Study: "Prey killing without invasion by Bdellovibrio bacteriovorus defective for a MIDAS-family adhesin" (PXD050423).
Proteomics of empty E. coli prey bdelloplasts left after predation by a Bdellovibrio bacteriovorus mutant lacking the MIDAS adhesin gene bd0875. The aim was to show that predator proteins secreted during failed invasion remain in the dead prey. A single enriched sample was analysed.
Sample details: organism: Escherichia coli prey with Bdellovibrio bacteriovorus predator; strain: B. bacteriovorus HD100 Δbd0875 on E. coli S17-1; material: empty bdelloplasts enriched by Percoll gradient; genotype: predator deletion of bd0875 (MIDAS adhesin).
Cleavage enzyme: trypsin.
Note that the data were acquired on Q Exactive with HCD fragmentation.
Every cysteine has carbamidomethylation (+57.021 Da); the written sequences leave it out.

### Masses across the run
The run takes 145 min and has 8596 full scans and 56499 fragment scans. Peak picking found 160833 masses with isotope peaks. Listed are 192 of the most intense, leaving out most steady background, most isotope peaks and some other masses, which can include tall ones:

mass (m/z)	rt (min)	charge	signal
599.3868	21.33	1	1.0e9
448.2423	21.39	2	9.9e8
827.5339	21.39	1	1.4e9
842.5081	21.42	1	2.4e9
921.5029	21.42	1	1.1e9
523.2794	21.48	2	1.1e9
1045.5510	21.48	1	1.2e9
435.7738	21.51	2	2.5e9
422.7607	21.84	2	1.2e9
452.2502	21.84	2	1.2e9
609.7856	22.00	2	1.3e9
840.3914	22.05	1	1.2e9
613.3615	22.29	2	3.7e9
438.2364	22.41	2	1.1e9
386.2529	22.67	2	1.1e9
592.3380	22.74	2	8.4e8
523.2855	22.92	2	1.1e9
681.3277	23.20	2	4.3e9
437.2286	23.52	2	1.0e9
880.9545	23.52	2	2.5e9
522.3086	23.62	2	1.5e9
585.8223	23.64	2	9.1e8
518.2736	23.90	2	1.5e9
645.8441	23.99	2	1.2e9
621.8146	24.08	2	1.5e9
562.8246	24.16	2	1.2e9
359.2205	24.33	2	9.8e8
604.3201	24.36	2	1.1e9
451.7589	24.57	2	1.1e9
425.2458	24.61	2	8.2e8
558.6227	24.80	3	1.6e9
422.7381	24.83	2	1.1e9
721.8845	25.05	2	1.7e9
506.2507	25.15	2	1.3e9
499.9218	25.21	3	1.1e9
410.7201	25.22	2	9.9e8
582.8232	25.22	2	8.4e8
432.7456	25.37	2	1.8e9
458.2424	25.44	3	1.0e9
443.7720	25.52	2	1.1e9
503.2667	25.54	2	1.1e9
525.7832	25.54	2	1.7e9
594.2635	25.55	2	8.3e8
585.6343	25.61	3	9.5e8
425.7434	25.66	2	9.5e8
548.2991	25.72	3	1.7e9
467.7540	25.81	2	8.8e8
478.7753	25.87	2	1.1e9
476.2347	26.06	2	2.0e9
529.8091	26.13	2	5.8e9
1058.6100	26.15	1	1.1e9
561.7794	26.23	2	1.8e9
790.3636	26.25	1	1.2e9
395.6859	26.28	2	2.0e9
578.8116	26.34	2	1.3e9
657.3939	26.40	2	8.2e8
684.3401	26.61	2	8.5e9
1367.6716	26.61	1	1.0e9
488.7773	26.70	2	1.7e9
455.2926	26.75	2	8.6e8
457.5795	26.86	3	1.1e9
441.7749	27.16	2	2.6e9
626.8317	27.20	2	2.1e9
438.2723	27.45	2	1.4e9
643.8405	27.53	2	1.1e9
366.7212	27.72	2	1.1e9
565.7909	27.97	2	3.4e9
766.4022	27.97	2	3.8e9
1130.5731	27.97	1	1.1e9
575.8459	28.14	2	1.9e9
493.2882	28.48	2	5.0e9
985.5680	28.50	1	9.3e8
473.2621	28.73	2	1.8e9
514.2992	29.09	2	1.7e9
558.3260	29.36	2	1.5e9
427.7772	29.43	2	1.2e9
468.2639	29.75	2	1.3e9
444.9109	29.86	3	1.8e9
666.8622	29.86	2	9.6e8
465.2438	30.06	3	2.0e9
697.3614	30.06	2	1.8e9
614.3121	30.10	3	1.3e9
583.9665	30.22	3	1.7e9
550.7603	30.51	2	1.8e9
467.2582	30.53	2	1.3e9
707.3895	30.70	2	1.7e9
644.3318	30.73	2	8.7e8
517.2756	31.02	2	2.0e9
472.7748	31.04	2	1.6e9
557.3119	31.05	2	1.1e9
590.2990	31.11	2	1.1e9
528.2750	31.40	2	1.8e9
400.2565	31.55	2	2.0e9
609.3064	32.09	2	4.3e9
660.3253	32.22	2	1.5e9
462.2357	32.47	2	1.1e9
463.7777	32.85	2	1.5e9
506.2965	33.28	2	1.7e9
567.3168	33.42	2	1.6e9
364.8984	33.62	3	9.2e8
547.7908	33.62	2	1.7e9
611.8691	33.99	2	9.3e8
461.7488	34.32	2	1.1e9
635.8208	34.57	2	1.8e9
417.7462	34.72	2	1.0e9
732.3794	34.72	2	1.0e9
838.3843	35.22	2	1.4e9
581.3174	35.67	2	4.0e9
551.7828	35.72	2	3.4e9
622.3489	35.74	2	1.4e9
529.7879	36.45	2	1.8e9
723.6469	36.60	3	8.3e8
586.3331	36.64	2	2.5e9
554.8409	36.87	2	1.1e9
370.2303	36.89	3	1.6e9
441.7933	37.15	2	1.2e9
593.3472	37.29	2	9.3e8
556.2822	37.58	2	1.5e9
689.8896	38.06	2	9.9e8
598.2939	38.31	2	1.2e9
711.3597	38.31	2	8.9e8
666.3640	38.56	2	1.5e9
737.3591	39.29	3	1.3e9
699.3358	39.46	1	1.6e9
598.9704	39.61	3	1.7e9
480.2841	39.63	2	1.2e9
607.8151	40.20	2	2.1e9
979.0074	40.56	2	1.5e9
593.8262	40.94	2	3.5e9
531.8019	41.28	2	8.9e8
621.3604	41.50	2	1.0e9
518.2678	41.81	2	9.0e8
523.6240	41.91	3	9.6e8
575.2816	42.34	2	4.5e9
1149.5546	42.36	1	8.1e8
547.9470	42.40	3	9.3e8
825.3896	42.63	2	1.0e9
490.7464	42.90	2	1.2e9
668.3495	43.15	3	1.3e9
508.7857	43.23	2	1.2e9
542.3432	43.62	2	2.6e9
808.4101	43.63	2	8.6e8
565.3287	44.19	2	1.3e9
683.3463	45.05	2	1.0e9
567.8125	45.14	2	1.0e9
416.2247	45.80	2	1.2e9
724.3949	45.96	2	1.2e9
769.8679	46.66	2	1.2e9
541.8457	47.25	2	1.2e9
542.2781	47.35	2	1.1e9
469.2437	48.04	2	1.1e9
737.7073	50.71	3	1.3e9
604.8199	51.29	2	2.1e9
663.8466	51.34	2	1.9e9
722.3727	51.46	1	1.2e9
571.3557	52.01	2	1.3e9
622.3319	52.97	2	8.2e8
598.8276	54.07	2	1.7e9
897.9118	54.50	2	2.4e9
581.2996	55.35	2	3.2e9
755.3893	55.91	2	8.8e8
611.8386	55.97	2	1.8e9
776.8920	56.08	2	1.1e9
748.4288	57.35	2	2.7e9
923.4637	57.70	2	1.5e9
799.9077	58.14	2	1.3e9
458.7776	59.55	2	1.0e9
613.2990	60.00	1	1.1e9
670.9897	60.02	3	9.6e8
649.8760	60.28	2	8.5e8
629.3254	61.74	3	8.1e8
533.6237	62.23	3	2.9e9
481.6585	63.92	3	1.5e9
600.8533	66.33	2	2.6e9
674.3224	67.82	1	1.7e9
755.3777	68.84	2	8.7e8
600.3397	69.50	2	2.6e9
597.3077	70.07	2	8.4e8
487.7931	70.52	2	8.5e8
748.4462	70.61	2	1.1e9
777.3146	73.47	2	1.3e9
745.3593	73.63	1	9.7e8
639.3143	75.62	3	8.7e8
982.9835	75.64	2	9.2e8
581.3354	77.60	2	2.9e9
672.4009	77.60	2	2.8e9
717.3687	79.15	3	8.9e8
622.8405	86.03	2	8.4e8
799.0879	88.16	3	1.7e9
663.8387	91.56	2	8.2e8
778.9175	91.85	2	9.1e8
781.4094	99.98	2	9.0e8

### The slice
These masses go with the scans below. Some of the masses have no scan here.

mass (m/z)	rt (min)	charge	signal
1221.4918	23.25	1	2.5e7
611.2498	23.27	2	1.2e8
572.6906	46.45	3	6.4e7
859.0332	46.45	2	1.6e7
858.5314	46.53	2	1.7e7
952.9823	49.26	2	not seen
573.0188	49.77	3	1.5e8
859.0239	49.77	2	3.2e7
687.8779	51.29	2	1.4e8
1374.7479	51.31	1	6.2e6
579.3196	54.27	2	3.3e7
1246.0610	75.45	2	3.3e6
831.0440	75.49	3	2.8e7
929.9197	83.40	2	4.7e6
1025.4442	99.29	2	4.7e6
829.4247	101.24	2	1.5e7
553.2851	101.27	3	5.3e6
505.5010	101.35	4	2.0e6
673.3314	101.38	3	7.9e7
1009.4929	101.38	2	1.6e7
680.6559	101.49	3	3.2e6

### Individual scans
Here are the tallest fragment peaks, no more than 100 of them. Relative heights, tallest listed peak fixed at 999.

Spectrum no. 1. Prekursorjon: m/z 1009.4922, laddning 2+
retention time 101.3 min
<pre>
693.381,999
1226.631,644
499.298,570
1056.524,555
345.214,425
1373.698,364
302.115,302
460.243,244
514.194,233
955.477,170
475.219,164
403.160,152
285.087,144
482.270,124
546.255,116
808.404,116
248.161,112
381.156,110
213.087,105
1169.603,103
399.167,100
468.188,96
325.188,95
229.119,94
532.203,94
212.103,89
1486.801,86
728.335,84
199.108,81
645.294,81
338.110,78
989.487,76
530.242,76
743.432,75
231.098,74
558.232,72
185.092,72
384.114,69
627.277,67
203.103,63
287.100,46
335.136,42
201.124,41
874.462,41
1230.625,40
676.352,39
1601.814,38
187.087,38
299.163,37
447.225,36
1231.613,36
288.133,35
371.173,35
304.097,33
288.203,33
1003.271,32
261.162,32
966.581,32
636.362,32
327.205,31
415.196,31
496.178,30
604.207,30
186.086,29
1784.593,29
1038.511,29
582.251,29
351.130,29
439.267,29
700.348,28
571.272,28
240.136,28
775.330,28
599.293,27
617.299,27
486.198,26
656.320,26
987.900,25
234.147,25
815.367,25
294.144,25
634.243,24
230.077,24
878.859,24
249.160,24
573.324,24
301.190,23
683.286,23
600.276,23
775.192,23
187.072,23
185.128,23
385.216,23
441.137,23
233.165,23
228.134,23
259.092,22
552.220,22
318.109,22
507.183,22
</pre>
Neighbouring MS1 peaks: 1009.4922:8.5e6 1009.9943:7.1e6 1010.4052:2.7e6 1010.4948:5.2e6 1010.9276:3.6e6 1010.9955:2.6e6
Fragment assignments: y2+ +LR 288.203 | y4+ +PN 499.298 | y5+ +H 636.362 | y6+ +G 693.381 | y7+ +D 808.404 | y8+ +F 955.477 | y9+ +T 1056.524 | y10+ +I 1169.603 | y11+ +G 1226.631 | y12+ +F 1373.698 | y13+ +L 1486.801 | y14+ +D 1601.814 | b2+ +ET 231.098 | b4+ +WD 532.203 | b5+ +L 645.294 | y3-NH3+ 385.216 | y4-NH3+ 482.270 | y6-NH3+ 676.352 | y9-H2O+ 1038.511 | b2-H2O+ 213.087 | b3-H2O+ 399.167 | b4-H2O+ 514.194 | b5-H2O+ 627.277 | a2+ 203.103 | a5+ 617.299 | int(DL-CO) 201.124 | int(PN) 212.103 | int(NL) 228.134 | int(DL) 229.119 | int(LF-CO) 233.165 | int(LF) 261.162 | int(TW) 288.133 | int(WD) 302.115 | int(PNL) 325.188 | int(TWD) 403.160 | int(WDL) 415.196
Candidates, best first: {"ETWDLFGITFDGHPNLR": "99%"}

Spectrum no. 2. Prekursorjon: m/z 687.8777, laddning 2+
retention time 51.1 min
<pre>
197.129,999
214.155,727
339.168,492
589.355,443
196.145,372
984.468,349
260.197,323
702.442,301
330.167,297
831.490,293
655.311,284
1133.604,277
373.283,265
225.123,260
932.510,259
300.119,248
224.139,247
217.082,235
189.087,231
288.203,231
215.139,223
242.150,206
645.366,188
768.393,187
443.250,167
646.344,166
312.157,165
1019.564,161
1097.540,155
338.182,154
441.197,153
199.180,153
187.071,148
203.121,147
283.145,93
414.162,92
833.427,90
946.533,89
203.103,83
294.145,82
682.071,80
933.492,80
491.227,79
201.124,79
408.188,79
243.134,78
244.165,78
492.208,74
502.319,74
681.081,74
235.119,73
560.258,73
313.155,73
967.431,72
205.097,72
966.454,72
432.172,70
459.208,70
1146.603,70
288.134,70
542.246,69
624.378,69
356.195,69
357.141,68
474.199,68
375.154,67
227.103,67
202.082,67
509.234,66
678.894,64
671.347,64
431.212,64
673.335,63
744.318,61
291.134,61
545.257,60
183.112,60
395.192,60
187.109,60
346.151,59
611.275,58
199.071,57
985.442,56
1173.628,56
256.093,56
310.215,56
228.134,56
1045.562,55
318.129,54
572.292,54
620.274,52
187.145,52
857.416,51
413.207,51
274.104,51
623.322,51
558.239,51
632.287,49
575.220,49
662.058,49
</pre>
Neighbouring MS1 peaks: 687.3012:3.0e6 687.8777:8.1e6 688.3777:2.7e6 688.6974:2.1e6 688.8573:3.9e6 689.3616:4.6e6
Fragment assignments: y2+ +IK 260.197 | y3+ +L 373.283 | y4+ +E 502.319 | y5+ +S 589.355 | y6+ +I 702.442 | y7+ +E 831.490 | y9+ +ST 1019.564 | y10+ +N 1133.604 | b2+ +QL 242.150 | b3+ +N 356.195 | b2-H2O+ 224.139 | b2-NH3+ 225.123 | b3-H2O+ 338.182 | b3-NH3+ 339.168 | b6-H2O+ 655.311 | b7-H2O+ 768.393 | b9-H2O+ 984.468 | b9-NH3+ 985.442 | b10-H2O+ 1097.540 | a2+ 214.155 | int(STE-H2O) 300.119 | int(EIS-H2O) 312.157 | int(STE) 318.129 | int(EIS) 330.167 | int(STEI) 431.212 | int(NSTE) 432.172 | int(ISEL) 443.250 | int(EISE) 459.208
Candidates, best first: {"QLNSTEISELIK": "99%"}

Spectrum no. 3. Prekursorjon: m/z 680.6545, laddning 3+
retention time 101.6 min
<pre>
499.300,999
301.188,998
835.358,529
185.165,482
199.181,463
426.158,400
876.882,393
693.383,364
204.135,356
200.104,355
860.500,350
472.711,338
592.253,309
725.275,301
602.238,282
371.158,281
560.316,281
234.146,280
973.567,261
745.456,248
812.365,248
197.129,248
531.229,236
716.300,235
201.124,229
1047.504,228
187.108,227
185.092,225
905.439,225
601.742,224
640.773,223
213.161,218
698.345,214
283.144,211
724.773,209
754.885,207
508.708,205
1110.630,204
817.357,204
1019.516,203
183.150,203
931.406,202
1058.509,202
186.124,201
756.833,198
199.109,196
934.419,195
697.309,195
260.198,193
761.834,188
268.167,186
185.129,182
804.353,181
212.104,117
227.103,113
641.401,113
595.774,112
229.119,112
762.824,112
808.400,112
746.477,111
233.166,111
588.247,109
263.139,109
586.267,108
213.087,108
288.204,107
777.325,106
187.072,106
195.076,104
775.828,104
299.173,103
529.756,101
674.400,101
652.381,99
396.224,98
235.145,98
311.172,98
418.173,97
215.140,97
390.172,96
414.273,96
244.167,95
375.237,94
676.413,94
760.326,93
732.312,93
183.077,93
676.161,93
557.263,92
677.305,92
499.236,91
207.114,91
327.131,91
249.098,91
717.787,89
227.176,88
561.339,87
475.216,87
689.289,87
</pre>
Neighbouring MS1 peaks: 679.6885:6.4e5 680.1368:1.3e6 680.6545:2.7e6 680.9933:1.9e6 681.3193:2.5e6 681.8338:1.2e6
Fragment assignments: y2+ +LR 288.204 | y4+ +PN 499.300 | y6+ +GH 693.383 | y12++ 698.345 | y13++ +L 754.885 | y15++ +WD 905.439 | b15++ 876.882 | b2-H2O+ 213.087
Candidates, best first: {"ETWDLFGITFDGHPNLR, carrying a sodium ion in place of a proton (+21.982 Da) at an undetermined site": "40%", "anything else": "60%"}

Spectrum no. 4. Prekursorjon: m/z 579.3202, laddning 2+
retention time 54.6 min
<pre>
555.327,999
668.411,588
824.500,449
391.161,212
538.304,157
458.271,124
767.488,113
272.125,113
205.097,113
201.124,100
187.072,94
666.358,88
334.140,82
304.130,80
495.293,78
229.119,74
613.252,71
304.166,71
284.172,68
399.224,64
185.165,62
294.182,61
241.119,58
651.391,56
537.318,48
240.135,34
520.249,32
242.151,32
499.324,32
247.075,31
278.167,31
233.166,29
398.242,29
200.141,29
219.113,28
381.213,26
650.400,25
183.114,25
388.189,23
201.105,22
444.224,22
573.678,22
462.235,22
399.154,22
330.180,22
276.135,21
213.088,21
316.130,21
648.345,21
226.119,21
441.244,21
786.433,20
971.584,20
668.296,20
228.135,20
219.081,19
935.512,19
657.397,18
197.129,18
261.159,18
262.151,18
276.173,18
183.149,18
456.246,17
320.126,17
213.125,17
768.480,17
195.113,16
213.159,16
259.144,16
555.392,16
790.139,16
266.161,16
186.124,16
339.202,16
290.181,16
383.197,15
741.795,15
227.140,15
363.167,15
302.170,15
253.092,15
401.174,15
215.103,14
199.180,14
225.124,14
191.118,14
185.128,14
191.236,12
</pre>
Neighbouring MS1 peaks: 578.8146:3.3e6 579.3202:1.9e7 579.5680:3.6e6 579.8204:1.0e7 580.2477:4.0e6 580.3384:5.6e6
Fragment assignments: y2+ +SR 262.151 | y4+ +PV 458.271 | y5+ +P 555.327 | y5++ 278.167 | y6+ +L 668.411 | y8+ +GV 824.500 | b2+ +DA 187.072 | b3+ +F 334.140 | b4+ +G 391.161 | y4-NH3+ 441.244 | y5-H2O+ 537.318 | y5-NH3+ 538.304 | y6-H2O+ 650.400 | b3-H2O+ 316.130 | a4+ 363.167 | int(VL-CO) 185.165 | int(AF-CO) 191.118 | int(PP) 195.113 | int(PV) 197.129 | int(FG) 205.097 | int(VL) 213.159 | int(AF) 219.113 | int(AFG) 276.135 | int(PPV) 294.182 | int(FGV) 304.166 | int(PPVS) 381.213
Candidates, best first: {"DAFGVLPPVSR": "99%"}

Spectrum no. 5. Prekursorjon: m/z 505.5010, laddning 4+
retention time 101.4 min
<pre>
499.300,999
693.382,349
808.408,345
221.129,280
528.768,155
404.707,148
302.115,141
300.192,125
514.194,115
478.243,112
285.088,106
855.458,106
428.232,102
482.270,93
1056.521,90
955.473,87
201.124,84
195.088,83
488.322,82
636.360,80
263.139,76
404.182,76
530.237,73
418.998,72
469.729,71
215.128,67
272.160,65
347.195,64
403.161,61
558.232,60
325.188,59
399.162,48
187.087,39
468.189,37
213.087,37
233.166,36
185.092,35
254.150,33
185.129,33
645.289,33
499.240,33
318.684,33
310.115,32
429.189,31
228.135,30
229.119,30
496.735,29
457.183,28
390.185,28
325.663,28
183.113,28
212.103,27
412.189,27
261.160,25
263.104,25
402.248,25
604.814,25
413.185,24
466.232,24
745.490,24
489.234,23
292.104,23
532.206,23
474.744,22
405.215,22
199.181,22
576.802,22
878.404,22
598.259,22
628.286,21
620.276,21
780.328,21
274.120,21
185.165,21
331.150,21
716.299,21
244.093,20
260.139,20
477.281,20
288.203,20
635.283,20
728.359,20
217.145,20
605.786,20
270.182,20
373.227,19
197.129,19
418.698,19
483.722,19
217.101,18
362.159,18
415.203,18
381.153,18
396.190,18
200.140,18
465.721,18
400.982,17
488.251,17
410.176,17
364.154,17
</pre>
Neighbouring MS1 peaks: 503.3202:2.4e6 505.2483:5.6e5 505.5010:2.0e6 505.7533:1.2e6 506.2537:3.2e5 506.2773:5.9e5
Fragment assignments: y2+ +LR 288.203 | y3+ +N 402.248 | y4+ +P 499.300 | y5+ +H 636.360 | y5++ 318.684 | y6+ +G 693.382 | y6++ 347.195 | y7+ +D 808.408 | y7++ 404.707 | y8+ +F 955.473 | y8++ 478.243 | y9+ +T 1056.521 | y9++ 528.768 | b4+ 532.206 | b5+ +L 645.289 | y4-NH3+ 482.270 | y8-NH3++ 469.729 | y11-H2O++ 604.814 | b2-H2O+ 213.087 | b4-H2O+ 514.194 | int(GH) 195.088 | int(NL-CO) 200.140 | int(DL-CO) 201.124 | int(PN) 212.103 | int(NL) 228.135 | int(DL) 229.119 | int(LF-CO) 233.166 | int(GIT-H2O) 254.150 | int(LF) 261.160 | int(FD) 263.104 | int(GIT) 272.160 | int(WD-CO) 274.120 | int(WD) 302.115 | int(DGH) 310.115 | int(PNL) 325.188 | int(TFD) 364.154 | int(TWD) 403.161 | int(FDGH) 457.183
Candidates, best first: {"ETWDLFGITFDGHPNLR with an M+1 precursor": "99%"}

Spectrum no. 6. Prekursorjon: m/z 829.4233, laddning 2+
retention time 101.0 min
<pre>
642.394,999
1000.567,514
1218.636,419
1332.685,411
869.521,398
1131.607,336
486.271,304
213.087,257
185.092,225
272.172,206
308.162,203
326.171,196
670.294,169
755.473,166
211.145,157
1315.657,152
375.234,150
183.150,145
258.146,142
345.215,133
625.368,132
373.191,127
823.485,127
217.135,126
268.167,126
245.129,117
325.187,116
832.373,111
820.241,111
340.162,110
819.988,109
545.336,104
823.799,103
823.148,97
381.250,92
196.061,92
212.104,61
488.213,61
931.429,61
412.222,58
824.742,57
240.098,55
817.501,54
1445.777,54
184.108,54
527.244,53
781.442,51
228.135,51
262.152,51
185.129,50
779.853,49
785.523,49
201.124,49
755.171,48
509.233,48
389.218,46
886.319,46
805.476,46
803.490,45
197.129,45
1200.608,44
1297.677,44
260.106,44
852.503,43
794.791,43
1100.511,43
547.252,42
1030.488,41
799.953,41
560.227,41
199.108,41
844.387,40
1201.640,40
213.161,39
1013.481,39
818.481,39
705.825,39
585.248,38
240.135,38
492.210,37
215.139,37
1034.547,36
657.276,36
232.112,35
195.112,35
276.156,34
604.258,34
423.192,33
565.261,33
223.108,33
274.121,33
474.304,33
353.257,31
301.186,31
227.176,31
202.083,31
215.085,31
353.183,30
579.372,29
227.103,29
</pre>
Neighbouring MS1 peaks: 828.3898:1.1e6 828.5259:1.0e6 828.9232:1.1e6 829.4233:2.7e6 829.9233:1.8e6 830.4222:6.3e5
Fragment assignments: y2+ +SR 262.152 | y3+ +L 375.234 | y4+ +V 474.304 | y5+ +A 545.336 | y6+ +P 642.394 | y7+ +I 755.473 | y8+ +N 869.521 | y9+ +M 1000.567 | y10+ +M 1131.607 | y11+ +S 1218.636 | y12+ +N 1332.685 | y13+ +L 1445.777 | b2+ +DP 213.087 | b3+ +L 326.171 | b5+ +NS 527.244 | y2-NH3+ 245.129 | y6-NH3+ 625.368 | y8-NH3+ 852.503 | y11-H2O+ 1200.608 | y12-NH3+ 1315.657 | b3-H2O+ 308.162 | b4-NH3+ 423.192 | b5-H2O+ 509.233 | a2+ 185.092 | int(PL-CO) 183.150 | int(LS) 201.124 | int(NS) 202.083 | int(PL) 211.145 | int(VL) 213.161 | int(LN) 228.135 | int(PAV) 268.167 | int(PLN) 325.187 | int(IPAV) 381.250 | int(PLNS) 412.222
Candidates, best first: {"DPLNSMMNIPAVLSR": "99%"}

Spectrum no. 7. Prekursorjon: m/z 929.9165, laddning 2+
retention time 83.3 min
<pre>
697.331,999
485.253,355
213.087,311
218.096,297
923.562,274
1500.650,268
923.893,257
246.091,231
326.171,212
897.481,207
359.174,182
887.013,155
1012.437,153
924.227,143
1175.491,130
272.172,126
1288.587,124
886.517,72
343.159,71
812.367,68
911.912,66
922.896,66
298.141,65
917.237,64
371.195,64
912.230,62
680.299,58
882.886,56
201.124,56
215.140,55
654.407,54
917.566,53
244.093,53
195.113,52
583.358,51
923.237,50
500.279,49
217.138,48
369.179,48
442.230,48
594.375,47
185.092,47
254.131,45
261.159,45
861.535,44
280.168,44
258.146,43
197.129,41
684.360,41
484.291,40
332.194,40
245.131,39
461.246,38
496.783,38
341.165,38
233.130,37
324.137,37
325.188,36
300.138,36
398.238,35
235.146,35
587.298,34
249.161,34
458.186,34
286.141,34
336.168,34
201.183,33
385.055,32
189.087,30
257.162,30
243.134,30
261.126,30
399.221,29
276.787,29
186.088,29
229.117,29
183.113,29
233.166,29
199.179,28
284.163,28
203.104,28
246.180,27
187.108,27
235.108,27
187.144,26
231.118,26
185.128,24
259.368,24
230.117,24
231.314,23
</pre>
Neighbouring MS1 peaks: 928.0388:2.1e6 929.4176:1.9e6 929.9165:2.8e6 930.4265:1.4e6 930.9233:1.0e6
Fragment assignments: y3+ +FYR 485.253 | y5+ +PD 697.331 | y6+ +D 812.367 | y8+ +AE 1012.437 | y9+ +Y 1175.491 | y10+ +L 1288.587 | y12+ +PD 1500.650 | b2+ +NM 246.091 | b3+ +L 359.174 | y5-NH3+ 680.299 | b3-H2O+ 341.165 | a2+ 218.096 | int(LPD) 326.171
Candidates, best first: {"NMLPDLYAEDPDFYR": "99%"}

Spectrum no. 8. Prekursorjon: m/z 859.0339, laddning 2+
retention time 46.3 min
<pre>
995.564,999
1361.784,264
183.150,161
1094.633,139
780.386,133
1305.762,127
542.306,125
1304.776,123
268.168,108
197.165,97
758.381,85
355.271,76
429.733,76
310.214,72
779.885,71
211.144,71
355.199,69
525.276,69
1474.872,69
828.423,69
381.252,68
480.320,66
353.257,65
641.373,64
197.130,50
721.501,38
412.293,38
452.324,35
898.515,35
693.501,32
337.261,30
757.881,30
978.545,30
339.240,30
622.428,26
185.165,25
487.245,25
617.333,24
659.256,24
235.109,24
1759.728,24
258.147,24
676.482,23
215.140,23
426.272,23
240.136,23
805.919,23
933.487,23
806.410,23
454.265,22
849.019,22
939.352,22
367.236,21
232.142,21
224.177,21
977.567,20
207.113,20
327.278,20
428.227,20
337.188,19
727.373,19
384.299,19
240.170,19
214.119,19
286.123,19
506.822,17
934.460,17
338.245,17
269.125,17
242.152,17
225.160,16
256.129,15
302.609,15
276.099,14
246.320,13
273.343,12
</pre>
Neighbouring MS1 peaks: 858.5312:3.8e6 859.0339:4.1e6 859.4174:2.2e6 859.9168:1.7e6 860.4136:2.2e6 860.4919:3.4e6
Fragment assignments: y5+ 542.306 | y6+ +V 641.373 | y9+ +GTV 898.515 | y10+ +P 995.564 | y11+ +V 1094.633 | y13+ +PI 1304.776 | y14+ +G 1361.784 | y15+ +L 1474.872 | b3+ +KLL 355.271 | b4+ +G 412.293 | b6+ +PI 622.428 | b7+ +V 721.501 | y4-NH3+ 428.227 | y5-NH3+ 525.276 | y10-H2O+ 977.567 | y10-NH3+ 978.545 | b2-H2O+ 224.177 | b2-NH3+ 225.160 | b3-H2O+ 337.261 | b3-NH3+ 338.245 | a3+ 327.278 | a4+ 384.299 | a7+ 693.501 | int(PI-CO) 183.150 | int(VP) 197.130 | int(PI) 211.144 | int(GTV-H2O) 240.136 | int(PGT) 256.129 | int(GTV) 258.147 | int(LGP) 268.168 | int(PNG) 269.125 | int(PIV) 310.214 | int(VPGT) 355.199 | int(GPIV) 367.236 | int(LLGP) 381.252 | int(PGTVV) 454.265
Candidates, best first: {"KLLGPIVPGTVVPNGVR with an M+1 precursor": "99%"}

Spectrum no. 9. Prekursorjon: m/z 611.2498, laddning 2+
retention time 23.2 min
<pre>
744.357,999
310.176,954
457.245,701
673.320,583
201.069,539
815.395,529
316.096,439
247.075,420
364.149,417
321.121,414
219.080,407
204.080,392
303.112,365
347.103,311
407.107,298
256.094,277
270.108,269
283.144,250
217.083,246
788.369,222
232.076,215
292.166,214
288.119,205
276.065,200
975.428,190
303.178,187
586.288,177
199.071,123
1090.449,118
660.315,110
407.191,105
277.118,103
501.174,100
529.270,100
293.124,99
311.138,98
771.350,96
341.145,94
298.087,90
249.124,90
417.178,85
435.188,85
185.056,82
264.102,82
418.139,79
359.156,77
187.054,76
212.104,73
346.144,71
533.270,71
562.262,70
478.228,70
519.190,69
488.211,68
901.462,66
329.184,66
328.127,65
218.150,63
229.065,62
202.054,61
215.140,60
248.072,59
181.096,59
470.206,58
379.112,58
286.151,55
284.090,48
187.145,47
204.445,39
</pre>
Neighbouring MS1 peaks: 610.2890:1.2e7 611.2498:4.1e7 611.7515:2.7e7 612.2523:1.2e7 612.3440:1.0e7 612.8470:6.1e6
Fragment assignments: y2+ +YK 310.176 | y3+ +F 457.245 | y4+ +E 586.288 | y5+ +S 673.320 | y6+ +A 744.357 | y7+ +A 815.395 | y8+ +C 975.428 | y8++ 488.211 | y9+ +D 1090.449 | b2+ +MD 247.075 | b3+ +C 407.107 | y2-H2O+ 292.166 | b2-H2O+ 229.065 | a2+ 219.080 | a3+ 379.112 | int(SE-H2O) 199.071 | int(CA-CO) 204.080 | int(SE) 217.083 | int(CA) 232.076 | int(DC-CO) 248.072 | int(EF-CO) 249.124 | int(ASE-H2O) 270.108 | int(DC) 276.065 | int(EF) 277.118 | int(FY-CO) 283.144 | int(ASE) 288.119 | int(CAA) 303.112 | int(FY) 311.138 | int(DCA) 347.103 | int(AASE) 359.156 | int(SEF) 364.149 | int(DCAA) 418.139 | int(ASEF) 435.188
Candidates, best first: {"MDCAASEFYK": "99%"}

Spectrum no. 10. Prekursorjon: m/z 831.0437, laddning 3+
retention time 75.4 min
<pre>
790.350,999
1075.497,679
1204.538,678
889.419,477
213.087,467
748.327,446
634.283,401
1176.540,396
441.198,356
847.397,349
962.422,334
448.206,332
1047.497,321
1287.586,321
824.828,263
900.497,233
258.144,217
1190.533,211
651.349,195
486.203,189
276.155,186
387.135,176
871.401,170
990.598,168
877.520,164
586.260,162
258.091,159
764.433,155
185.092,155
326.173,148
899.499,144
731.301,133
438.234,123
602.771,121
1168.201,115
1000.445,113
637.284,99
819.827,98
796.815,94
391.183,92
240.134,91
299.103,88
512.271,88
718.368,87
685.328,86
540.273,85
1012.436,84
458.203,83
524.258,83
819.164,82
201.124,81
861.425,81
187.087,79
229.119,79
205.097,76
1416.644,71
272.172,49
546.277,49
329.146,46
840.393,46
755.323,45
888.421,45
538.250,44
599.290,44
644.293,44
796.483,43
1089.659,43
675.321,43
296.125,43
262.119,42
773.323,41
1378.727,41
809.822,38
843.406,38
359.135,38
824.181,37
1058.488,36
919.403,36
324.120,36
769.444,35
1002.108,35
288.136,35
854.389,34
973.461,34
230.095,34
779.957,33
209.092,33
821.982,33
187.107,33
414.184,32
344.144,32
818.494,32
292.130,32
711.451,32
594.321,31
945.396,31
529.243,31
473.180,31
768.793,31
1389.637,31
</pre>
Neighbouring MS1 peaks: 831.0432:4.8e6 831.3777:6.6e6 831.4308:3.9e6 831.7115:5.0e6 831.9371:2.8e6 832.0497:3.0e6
Fragment assignments: y2+ +EK 276.155 | y3+ +D 391.183 | y4+ +G 448.206 | y5+ +W 634.283 | y6+ +N 748.327 | y7+ +V 847.397 | y8+ +D 962.422 | y10+ +DL 1190.533 | y11+ +P 1287.586 | y11++ 644.293 | b2+ +GF 205.097 | b3+ +G 262.119 | b6+ +AGR 546.277 | b7+ +E 675.321 | b8+ +D 790.350 | b9+ +V 889.419 | b10+ +W 1075.497 | b10++ 538.250 | b11+ +E 1204.538 | b11++ 602.771 | y2-H2O+ 258.144 | y6-NH3+ 731.301 | y8-NH3+ 945.396 | b2-H2O+ 187.087 | b8-NH3+ 773.323 | b9-H2O+ 871.401 | a9+ 861.425 | a10+ 1047.497 | a11+ 1176.540 | int(PD-CO) 185.092 | int(DL-CO) 201.124 | int(PD) 213.087 | int(DL) 229.119 | int(PDL) 326.173 | int(DVN) 329.146 | int(EDV) 344.144 | int(WGD) 359.135 | int(PDLD) 441.198 | int(GRED) 458.203 | int(NWGD) 473.180
Candidates, best first: {"GFGAGREDVWEPDLDVNWGDEK": "98%"}

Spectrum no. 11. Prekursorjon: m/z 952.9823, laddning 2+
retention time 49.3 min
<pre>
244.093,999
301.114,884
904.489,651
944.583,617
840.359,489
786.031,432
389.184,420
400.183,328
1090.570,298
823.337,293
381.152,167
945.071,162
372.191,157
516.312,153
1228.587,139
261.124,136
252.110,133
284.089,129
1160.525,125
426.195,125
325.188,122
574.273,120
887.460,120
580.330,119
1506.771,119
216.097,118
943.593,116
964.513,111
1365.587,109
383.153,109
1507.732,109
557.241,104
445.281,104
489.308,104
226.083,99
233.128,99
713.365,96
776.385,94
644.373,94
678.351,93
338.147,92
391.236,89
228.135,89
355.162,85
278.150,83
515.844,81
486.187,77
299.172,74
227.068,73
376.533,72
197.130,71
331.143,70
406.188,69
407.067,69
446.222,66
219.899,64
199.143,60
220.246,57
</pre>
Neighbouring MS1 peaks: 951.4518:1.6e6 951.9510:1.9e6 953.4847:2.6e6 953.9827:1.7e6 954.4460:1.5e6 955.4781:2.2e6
Fragment assignments: y4+ 445.281 | y5+ +A 516.312 | y6+ +Q 644.373 | y8+ +PY 904.489 | y9+ +W 1090.570 | b2+ +NE 244.093 | b3+ +G 301.114 | b4+ +V 400.183 | y8-NH3+ 887.460 | b2-H2O+ 226.083 | b2-NH3+ 227.068 | b3-NH3+ 284.089 | b4-NH3+ 383.153 | a2+ 216.097 | a4+ 372.191 | int(VV) 199.143 | int(PY-CO) 233.128 | int(PY) 261.124 | int(NAL) 299.172 | int(PYQ) 389.184
Candidates, best first: {"NEGVVASSAWPYQANALK": "90%"}

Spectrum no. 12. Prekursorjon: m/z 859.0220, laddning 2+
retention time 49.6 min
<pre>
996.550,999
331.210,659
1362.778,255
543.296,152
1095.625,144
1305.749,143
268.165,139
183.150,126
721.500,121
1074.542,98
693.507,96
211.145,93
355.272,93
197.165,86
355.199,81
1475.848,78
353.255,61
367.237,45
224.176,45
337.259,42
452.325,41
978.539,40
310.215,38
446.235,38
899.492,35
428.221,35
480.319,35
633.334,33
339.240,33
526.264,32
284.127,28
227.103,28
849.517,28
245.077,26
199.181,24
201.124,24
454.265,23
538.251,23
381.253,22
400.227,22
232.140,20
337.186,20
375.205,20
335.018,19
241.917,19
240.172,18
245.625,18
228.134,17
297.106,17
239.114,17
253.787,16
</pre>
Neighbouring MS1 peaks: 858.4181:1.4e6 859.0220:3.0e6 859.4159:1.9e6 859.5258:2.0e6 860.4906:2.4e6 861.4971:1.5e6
Fragment assignments: y3+ +GVR 331.210 | y4+ +N[Deamidated] 446.235 | y5+ +P 543.296 | y9+ 899.492 | y10+ +P 996.550 | y11+ +V 1095.625 | y13+ +PI 1305.749 | y14+ +G 1362.778 | y15+ +L 1475.848 | b3+ +KLL 355.272 | b7+ 721.500 | y5-NH3+ 526.264 | y10-H2O+ 978.539 | b2-H2O+ 224.176 | b3-H2O+ 337.259 | a7+ 693.507 | int(PI-CO) 183.150 | int(TV) 201.124 | int(PI) 211.145 | int(LGP) 268.165 | int(PIV) 310.215 | int(VPGT) 355.199 | int(GPIV) 367.237 | int(LLGP) 381.253 | int(PGTVV) 454.265
Candidates, best first: {"KLLGPIVPGTVVPN[Deamidated]GVR": "99%"}

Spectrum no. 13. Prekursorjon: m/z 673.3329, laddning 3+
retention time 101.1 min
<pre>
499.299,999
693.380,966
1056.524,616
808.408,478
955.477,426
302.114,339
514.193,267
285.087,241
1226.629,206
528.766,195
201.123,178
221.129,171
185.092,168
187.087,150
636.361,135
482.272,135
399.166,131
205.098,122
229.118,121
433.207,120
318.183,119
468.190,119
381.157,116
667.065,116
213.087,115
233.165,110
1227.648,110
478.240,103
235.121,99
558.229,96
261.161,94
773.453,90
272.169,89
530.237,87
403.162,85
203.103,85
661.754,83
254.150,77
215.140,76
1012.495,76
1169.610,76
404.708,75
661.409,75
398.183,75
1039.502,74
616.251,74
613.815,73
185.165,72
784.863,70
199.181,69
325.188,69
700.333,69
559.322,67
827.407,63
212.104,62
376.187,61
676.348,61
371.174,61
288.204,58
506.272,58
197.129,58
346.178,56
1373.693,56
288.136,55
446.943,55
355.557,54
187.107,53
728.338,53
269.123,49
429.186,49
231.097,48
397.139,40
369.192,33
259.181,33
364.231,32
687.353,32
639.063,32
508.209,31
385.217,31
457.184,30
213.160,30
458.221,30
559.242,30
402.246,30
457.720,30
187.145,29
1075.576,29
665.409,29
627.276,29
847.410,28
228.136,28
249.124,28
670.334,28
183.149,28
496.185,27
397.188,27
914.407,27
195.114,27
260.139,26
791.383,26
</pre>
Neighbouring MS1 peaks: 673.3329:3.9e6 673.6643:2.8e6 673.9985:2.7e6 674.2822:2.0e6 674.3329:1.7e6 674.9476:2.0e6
The same neutral mass as scan 1, in a different charge state and at about the same time. Shared peaks include scan 1's y5+, y6+, y7+, y8+, y9+, y10+, y11+ and y12+.
Fragment assignments: y2+ +LR 288.204 | y3+ +N 402.246 | y4+ +P 499.299 | y5+ +H 636.361 | y6+ +G 693.380 | y7+ +D 808.408 | y7++ 404.708 | y8+ +F 955.477 | y8++ 478.240 | y9+ +T 1056.524 | y9++ 528.766 | y10+ +I 1169.610 | y11+ +G 1226.629 | y11++ 613.815 | y12+ +F 1373.693 | y12++ 687.353 | b2+ +ET 231.097 | y3-NH3+ 385.217 | y4-NH3+ 482.272 | y6-NH3+ 676.348 | y7-NH3+ 791.383 | y9-NH3+ 1039.502 | b2-H2O+ 213.087 | b3-H2O+ 399.166 | b4-H2O+ 514.193 | b5-H2O+ 627.276 | a2+ 203.103 | int(IT-CO) 187.145 | int(IT-H2O) 197.129 | int(DL-CO) 201.123 | int(FG) 205.098 | int(PN) 212.104 | int(IT) 215.140 | int(TF-CO) 221.129 | int(NL) 228.136 | int(DL) 229.118 | int(LF-CO) 233.165 | int(HP) 235.121 | int(TF) 249.124 | int(TW-CO) 260.139 | int(LF) 261.161 | int(TW) 288.136 | int(WD) 302.114 | int(LFG) 318.183 | int(PNL) 325.188 | int(DLF) 376.187 | int(TWD) 403.162 | int(DLFG) 433.207 | int(FDGH) 457.184
Candidates, best first: {"ETWDLFGITFDGHPNLR": "99%"}

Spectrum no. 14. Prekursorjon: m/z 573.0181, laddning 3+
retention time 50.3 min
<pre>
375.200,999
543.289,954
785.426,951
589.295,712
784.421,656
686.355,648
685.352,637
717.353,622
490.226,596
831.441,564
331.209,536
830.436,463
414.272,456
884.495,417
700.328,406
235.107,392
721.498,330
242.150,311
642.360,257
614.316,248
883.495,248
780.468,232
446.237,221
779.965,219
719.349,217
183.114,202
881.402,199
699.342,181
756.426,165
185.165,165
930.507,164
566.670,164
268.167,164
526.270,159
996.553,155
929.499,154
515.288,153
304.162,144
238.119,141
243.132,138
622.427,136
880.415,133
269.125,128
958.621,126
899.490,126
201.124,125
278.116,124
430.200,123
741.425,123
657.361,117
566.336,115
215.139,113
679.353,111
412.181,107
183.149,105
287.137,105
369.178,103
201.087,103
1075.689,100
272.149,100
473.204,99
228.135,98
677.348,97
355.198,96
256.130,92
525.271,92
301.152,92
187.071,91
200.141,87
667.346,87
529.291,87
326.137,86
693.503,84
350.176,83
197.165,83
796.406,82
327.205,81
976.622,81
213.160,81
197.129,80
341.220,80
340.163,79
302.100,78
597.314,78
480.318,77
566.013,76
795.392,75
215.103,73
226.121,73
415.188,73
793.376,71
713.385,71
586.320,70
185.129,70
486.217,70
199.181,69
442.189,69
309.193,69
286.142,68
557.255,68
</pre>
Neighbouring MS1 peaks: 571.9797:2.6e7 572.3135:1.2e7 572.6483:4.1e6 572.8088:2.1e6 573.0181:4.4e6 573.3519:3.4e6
The same neutral mass as scan 12, at another charge. Shared peaks include scan 12's b7+, y3+, y4+, y5+, y9+ and y10+.
Fragment assignments: y3+ +GVR 331.209 | y4+ +N[Deamidated] 446.237 | y5+ +P 543.289 | y5++ 272.149 | y6+ +V 642.360 | y7+ +V 741.425 | y9+ +GT 899.490 | y10+ +P 996.553 | b6+ 622.427 | b7+ +V 721.498 | b10+ +PGT 976.622 | b11+ +V 1075.689 | y5-NH3+ 526.270 | b10-H2O+ 958.621 | a7+ 693.503
Candidates, best first: {"KLLGPIVPGTVVPN[Deamidated]GVR": "99%"}

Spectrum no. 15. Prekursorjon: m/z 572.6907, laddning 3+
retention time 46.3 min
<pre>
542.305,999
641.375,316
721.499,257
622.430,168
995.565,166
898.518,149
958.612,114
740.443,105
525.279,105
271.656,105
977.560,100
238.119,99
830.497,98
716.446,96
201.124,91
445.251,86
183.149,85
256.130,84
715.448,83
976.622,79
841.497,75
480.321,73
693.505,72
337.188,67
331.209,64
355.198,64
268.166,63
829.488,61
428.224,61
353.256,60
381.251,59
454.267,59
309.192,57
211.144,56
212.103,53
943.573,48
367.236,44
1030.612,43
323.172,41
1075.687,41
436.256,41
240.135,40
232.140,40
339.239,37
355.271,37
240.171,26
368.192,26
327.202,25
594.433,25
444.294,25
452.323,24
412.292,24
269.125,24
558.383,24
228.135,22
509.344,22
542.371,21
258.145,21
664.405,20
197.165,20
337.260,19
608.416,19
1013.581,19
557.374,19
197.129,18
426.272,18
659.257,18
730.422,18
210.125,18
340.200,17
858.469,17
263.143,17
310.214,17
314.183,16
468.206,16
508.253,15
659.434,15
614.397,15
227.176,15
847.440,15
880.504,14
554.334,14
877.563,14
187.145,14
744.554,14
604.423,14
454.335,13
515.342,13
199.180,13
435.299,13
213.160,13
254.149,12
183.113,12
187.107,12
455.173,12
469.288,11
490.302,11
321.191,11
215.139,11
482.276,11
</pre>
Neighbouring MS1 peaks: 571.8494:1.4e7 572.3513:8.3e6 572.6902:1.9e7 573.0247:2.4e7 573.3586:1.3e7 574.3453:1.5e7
Compared with scan 12, this peptide measures about 0.98 Da lighter. Recurring here: that scan's b3+, b7+ and y3+. Moved by the same mass: scan 12's y4+ to 445.251, y5+ to 542.305, y9+ to 898.518, y10+ to 995.565.
Fragment assignments: y3+ +GVR 331.209 | y4+ +N 445.251 | y5+ +P 542.305 | y5++ 271.656 | y6+ +V 641.375 | y6++ 321.191 | y7+ +V 740.443 | y8+ +T 841.497 | y9+ +G 898.518 | y10+ +P 995.565 | b3+ +KLL 355.271 | b4+ +G 412.292 | b5+ +P 509.344 | b6+ +I 622.430 | b7+ +V 721.499 | b10+ +PGT 976.622 | b11+ +V 1075.687 | y3-NH3+ 314.183 | y4-NH3+ 428.224 | y5-NH3+ 525.279 | y5-NH3++ 263.143 | y9-H2O+ 880.504 | y10-H2O+ 977.560 | b3-H2O+ 337.260 | b6-H2O+ 604.423 | b10-H2O+ 958.612 | a6+ 594.433 | a7+ 693.505 | int(TV-H2O) 183.113 | int(PI-CO) 183.149 | int(VP) 197.129 | int(LL-CO) 199.180 | int(TV) 201.124 | int(PI) 211.144 | int(PN) 212.103 | int(IV) 213.160 | int(LL) 227.176 | int(PGT-H2O) 238.119 | int(GTV-H2O) 240.135 | int(VPG) 254.149 | int(PGT) 256.130 | int(GTV) 258.145 | int(LGP) 268.166 | int(PNG) 269.125 | int(PIV) 310.214 | int(VPGT) 355.198 | int(GPIV) 367.236 | int(VPNG) 368.192 | int(LLGP) 381.251 | int(PGTVV) 454.267
Candidates, best first: {"KLLGPIVPGTVVPNGVR": "99%"}

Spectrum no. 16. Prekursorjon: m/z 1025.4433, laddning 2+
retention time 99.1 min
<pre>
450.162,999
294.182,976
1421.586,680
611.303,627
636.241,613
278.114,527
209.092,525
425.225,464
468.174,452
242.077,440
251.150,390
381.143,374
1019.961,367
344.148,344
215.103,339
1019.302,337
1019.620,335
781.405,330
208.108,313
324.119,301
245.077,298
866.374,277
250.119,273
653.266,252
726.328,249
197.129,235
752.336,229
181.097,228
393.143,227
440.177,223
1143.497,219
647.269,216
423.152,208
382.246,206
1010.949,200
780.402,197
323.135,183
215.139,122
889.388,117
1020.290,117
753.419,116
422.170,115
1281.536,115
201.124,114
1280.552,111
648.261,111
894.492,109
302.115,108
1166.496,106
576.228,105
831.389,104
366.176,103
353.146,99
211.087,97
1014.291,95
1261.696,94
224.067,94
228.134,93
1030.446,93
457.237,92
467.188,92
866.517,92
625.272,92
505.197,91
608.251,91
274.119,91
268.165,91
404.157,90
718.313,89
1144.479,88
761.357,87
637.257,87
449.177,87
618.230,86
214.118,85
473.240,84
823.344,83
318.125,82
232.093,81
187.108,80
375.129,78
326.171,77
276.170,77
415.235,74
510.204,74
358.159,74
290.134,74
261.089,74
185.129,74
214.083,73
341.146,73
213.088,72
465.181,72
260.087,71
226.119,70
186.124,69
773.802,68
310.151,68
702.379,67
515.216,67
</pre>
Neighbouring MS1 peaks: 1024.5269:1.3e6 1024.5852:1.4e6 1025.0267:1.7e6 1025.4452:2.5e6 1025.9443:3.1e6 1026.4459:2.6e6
Fragment assignments: y2+ +FK 294.182 | y3+ +M 425.225 | y4+ +W 611.303 | y5+ +D 726.328 | y6+ +Y 889.388 | y8+ +YN 1166.496 | y9+ +N 1280.552 | b2+ +QP 226.119 | b3+ +D 341.146 | y2-H2O+ 276.170 | b2-H2O+ 208.108 | b2-NH3+ 209.092 | b3-H2O+ 323.135 | b3-NH3+ 324.119 | b4-NH3+ 381.143 | b5-H2O+ 467.188 | b5-NH3+ 468.174 | b6-H2O+ 653.266 | b7-H2O+ 752.336 | b8-H2O+ 866.374 | b10-H2O+ 1143.497 | b10-NH3+ 1144.479 | b12-H2O+ 1421.586 | int(DGS-H2O) 242.077 | int(DGS) 260.087 | int(NYD) 393.143 | int(YDW) 465.181
Candidates, best first: {"QPDGSWVNYNYDWMFK": "99%"}

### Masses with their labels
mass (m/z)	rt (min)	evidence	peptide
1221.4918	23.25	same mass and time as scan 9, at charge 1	MDCAASEFYK
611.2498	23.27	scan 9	MDCAASEFYK
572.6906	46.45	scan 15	KLLGPIVPGTVVPNGVR
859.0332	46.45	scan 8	KLLGPIVPGTVVPNGVR with an M+1 precursor
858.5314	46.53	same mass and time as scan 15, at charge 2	KLLGPIVPGTVVPNGVR
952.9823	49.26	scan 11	NEGVVASSAWPYQANALK
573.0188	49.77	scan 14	KLLGPIVPGTVVPN[Deamidated]GVR
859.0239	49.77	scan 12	KLLGPIVPGTVVPN[Deamidated]GVR
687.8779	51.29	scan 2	QLNSTEISELIK
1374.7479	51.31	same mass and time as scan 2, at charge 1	QLNSTEISELIK
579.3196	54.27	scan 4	DAFGVLPPVSR
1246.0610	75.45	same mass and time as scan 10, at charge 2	GFGAGREDVWEPDLDVNWGDEK
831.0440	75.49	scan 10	GFGAGREDVWEPDLDVNWGDEK
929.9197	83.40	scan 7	NMLPDLYAEDPDFYR
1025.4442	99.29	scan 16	QPDGSWVNYNYDWMFK
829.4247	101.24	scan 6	DPLNSMMNIPAVLSR
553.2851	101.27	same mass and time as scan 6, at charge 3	DPLNSMMNIPAVLSR
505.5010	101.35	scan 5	ETWDLFGITFDGHPNLR with an M+1 precursor
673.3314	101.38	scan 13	ETWDLFGITFDGHPNLR
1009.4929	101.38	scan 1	ETWDLFGITFDGHPNLR
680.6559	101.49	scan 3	ETWDLFGITFDGHPNLR and a sodium ion in place of a proton (+21.982 Da), position not fixed by the fragments (only a guess)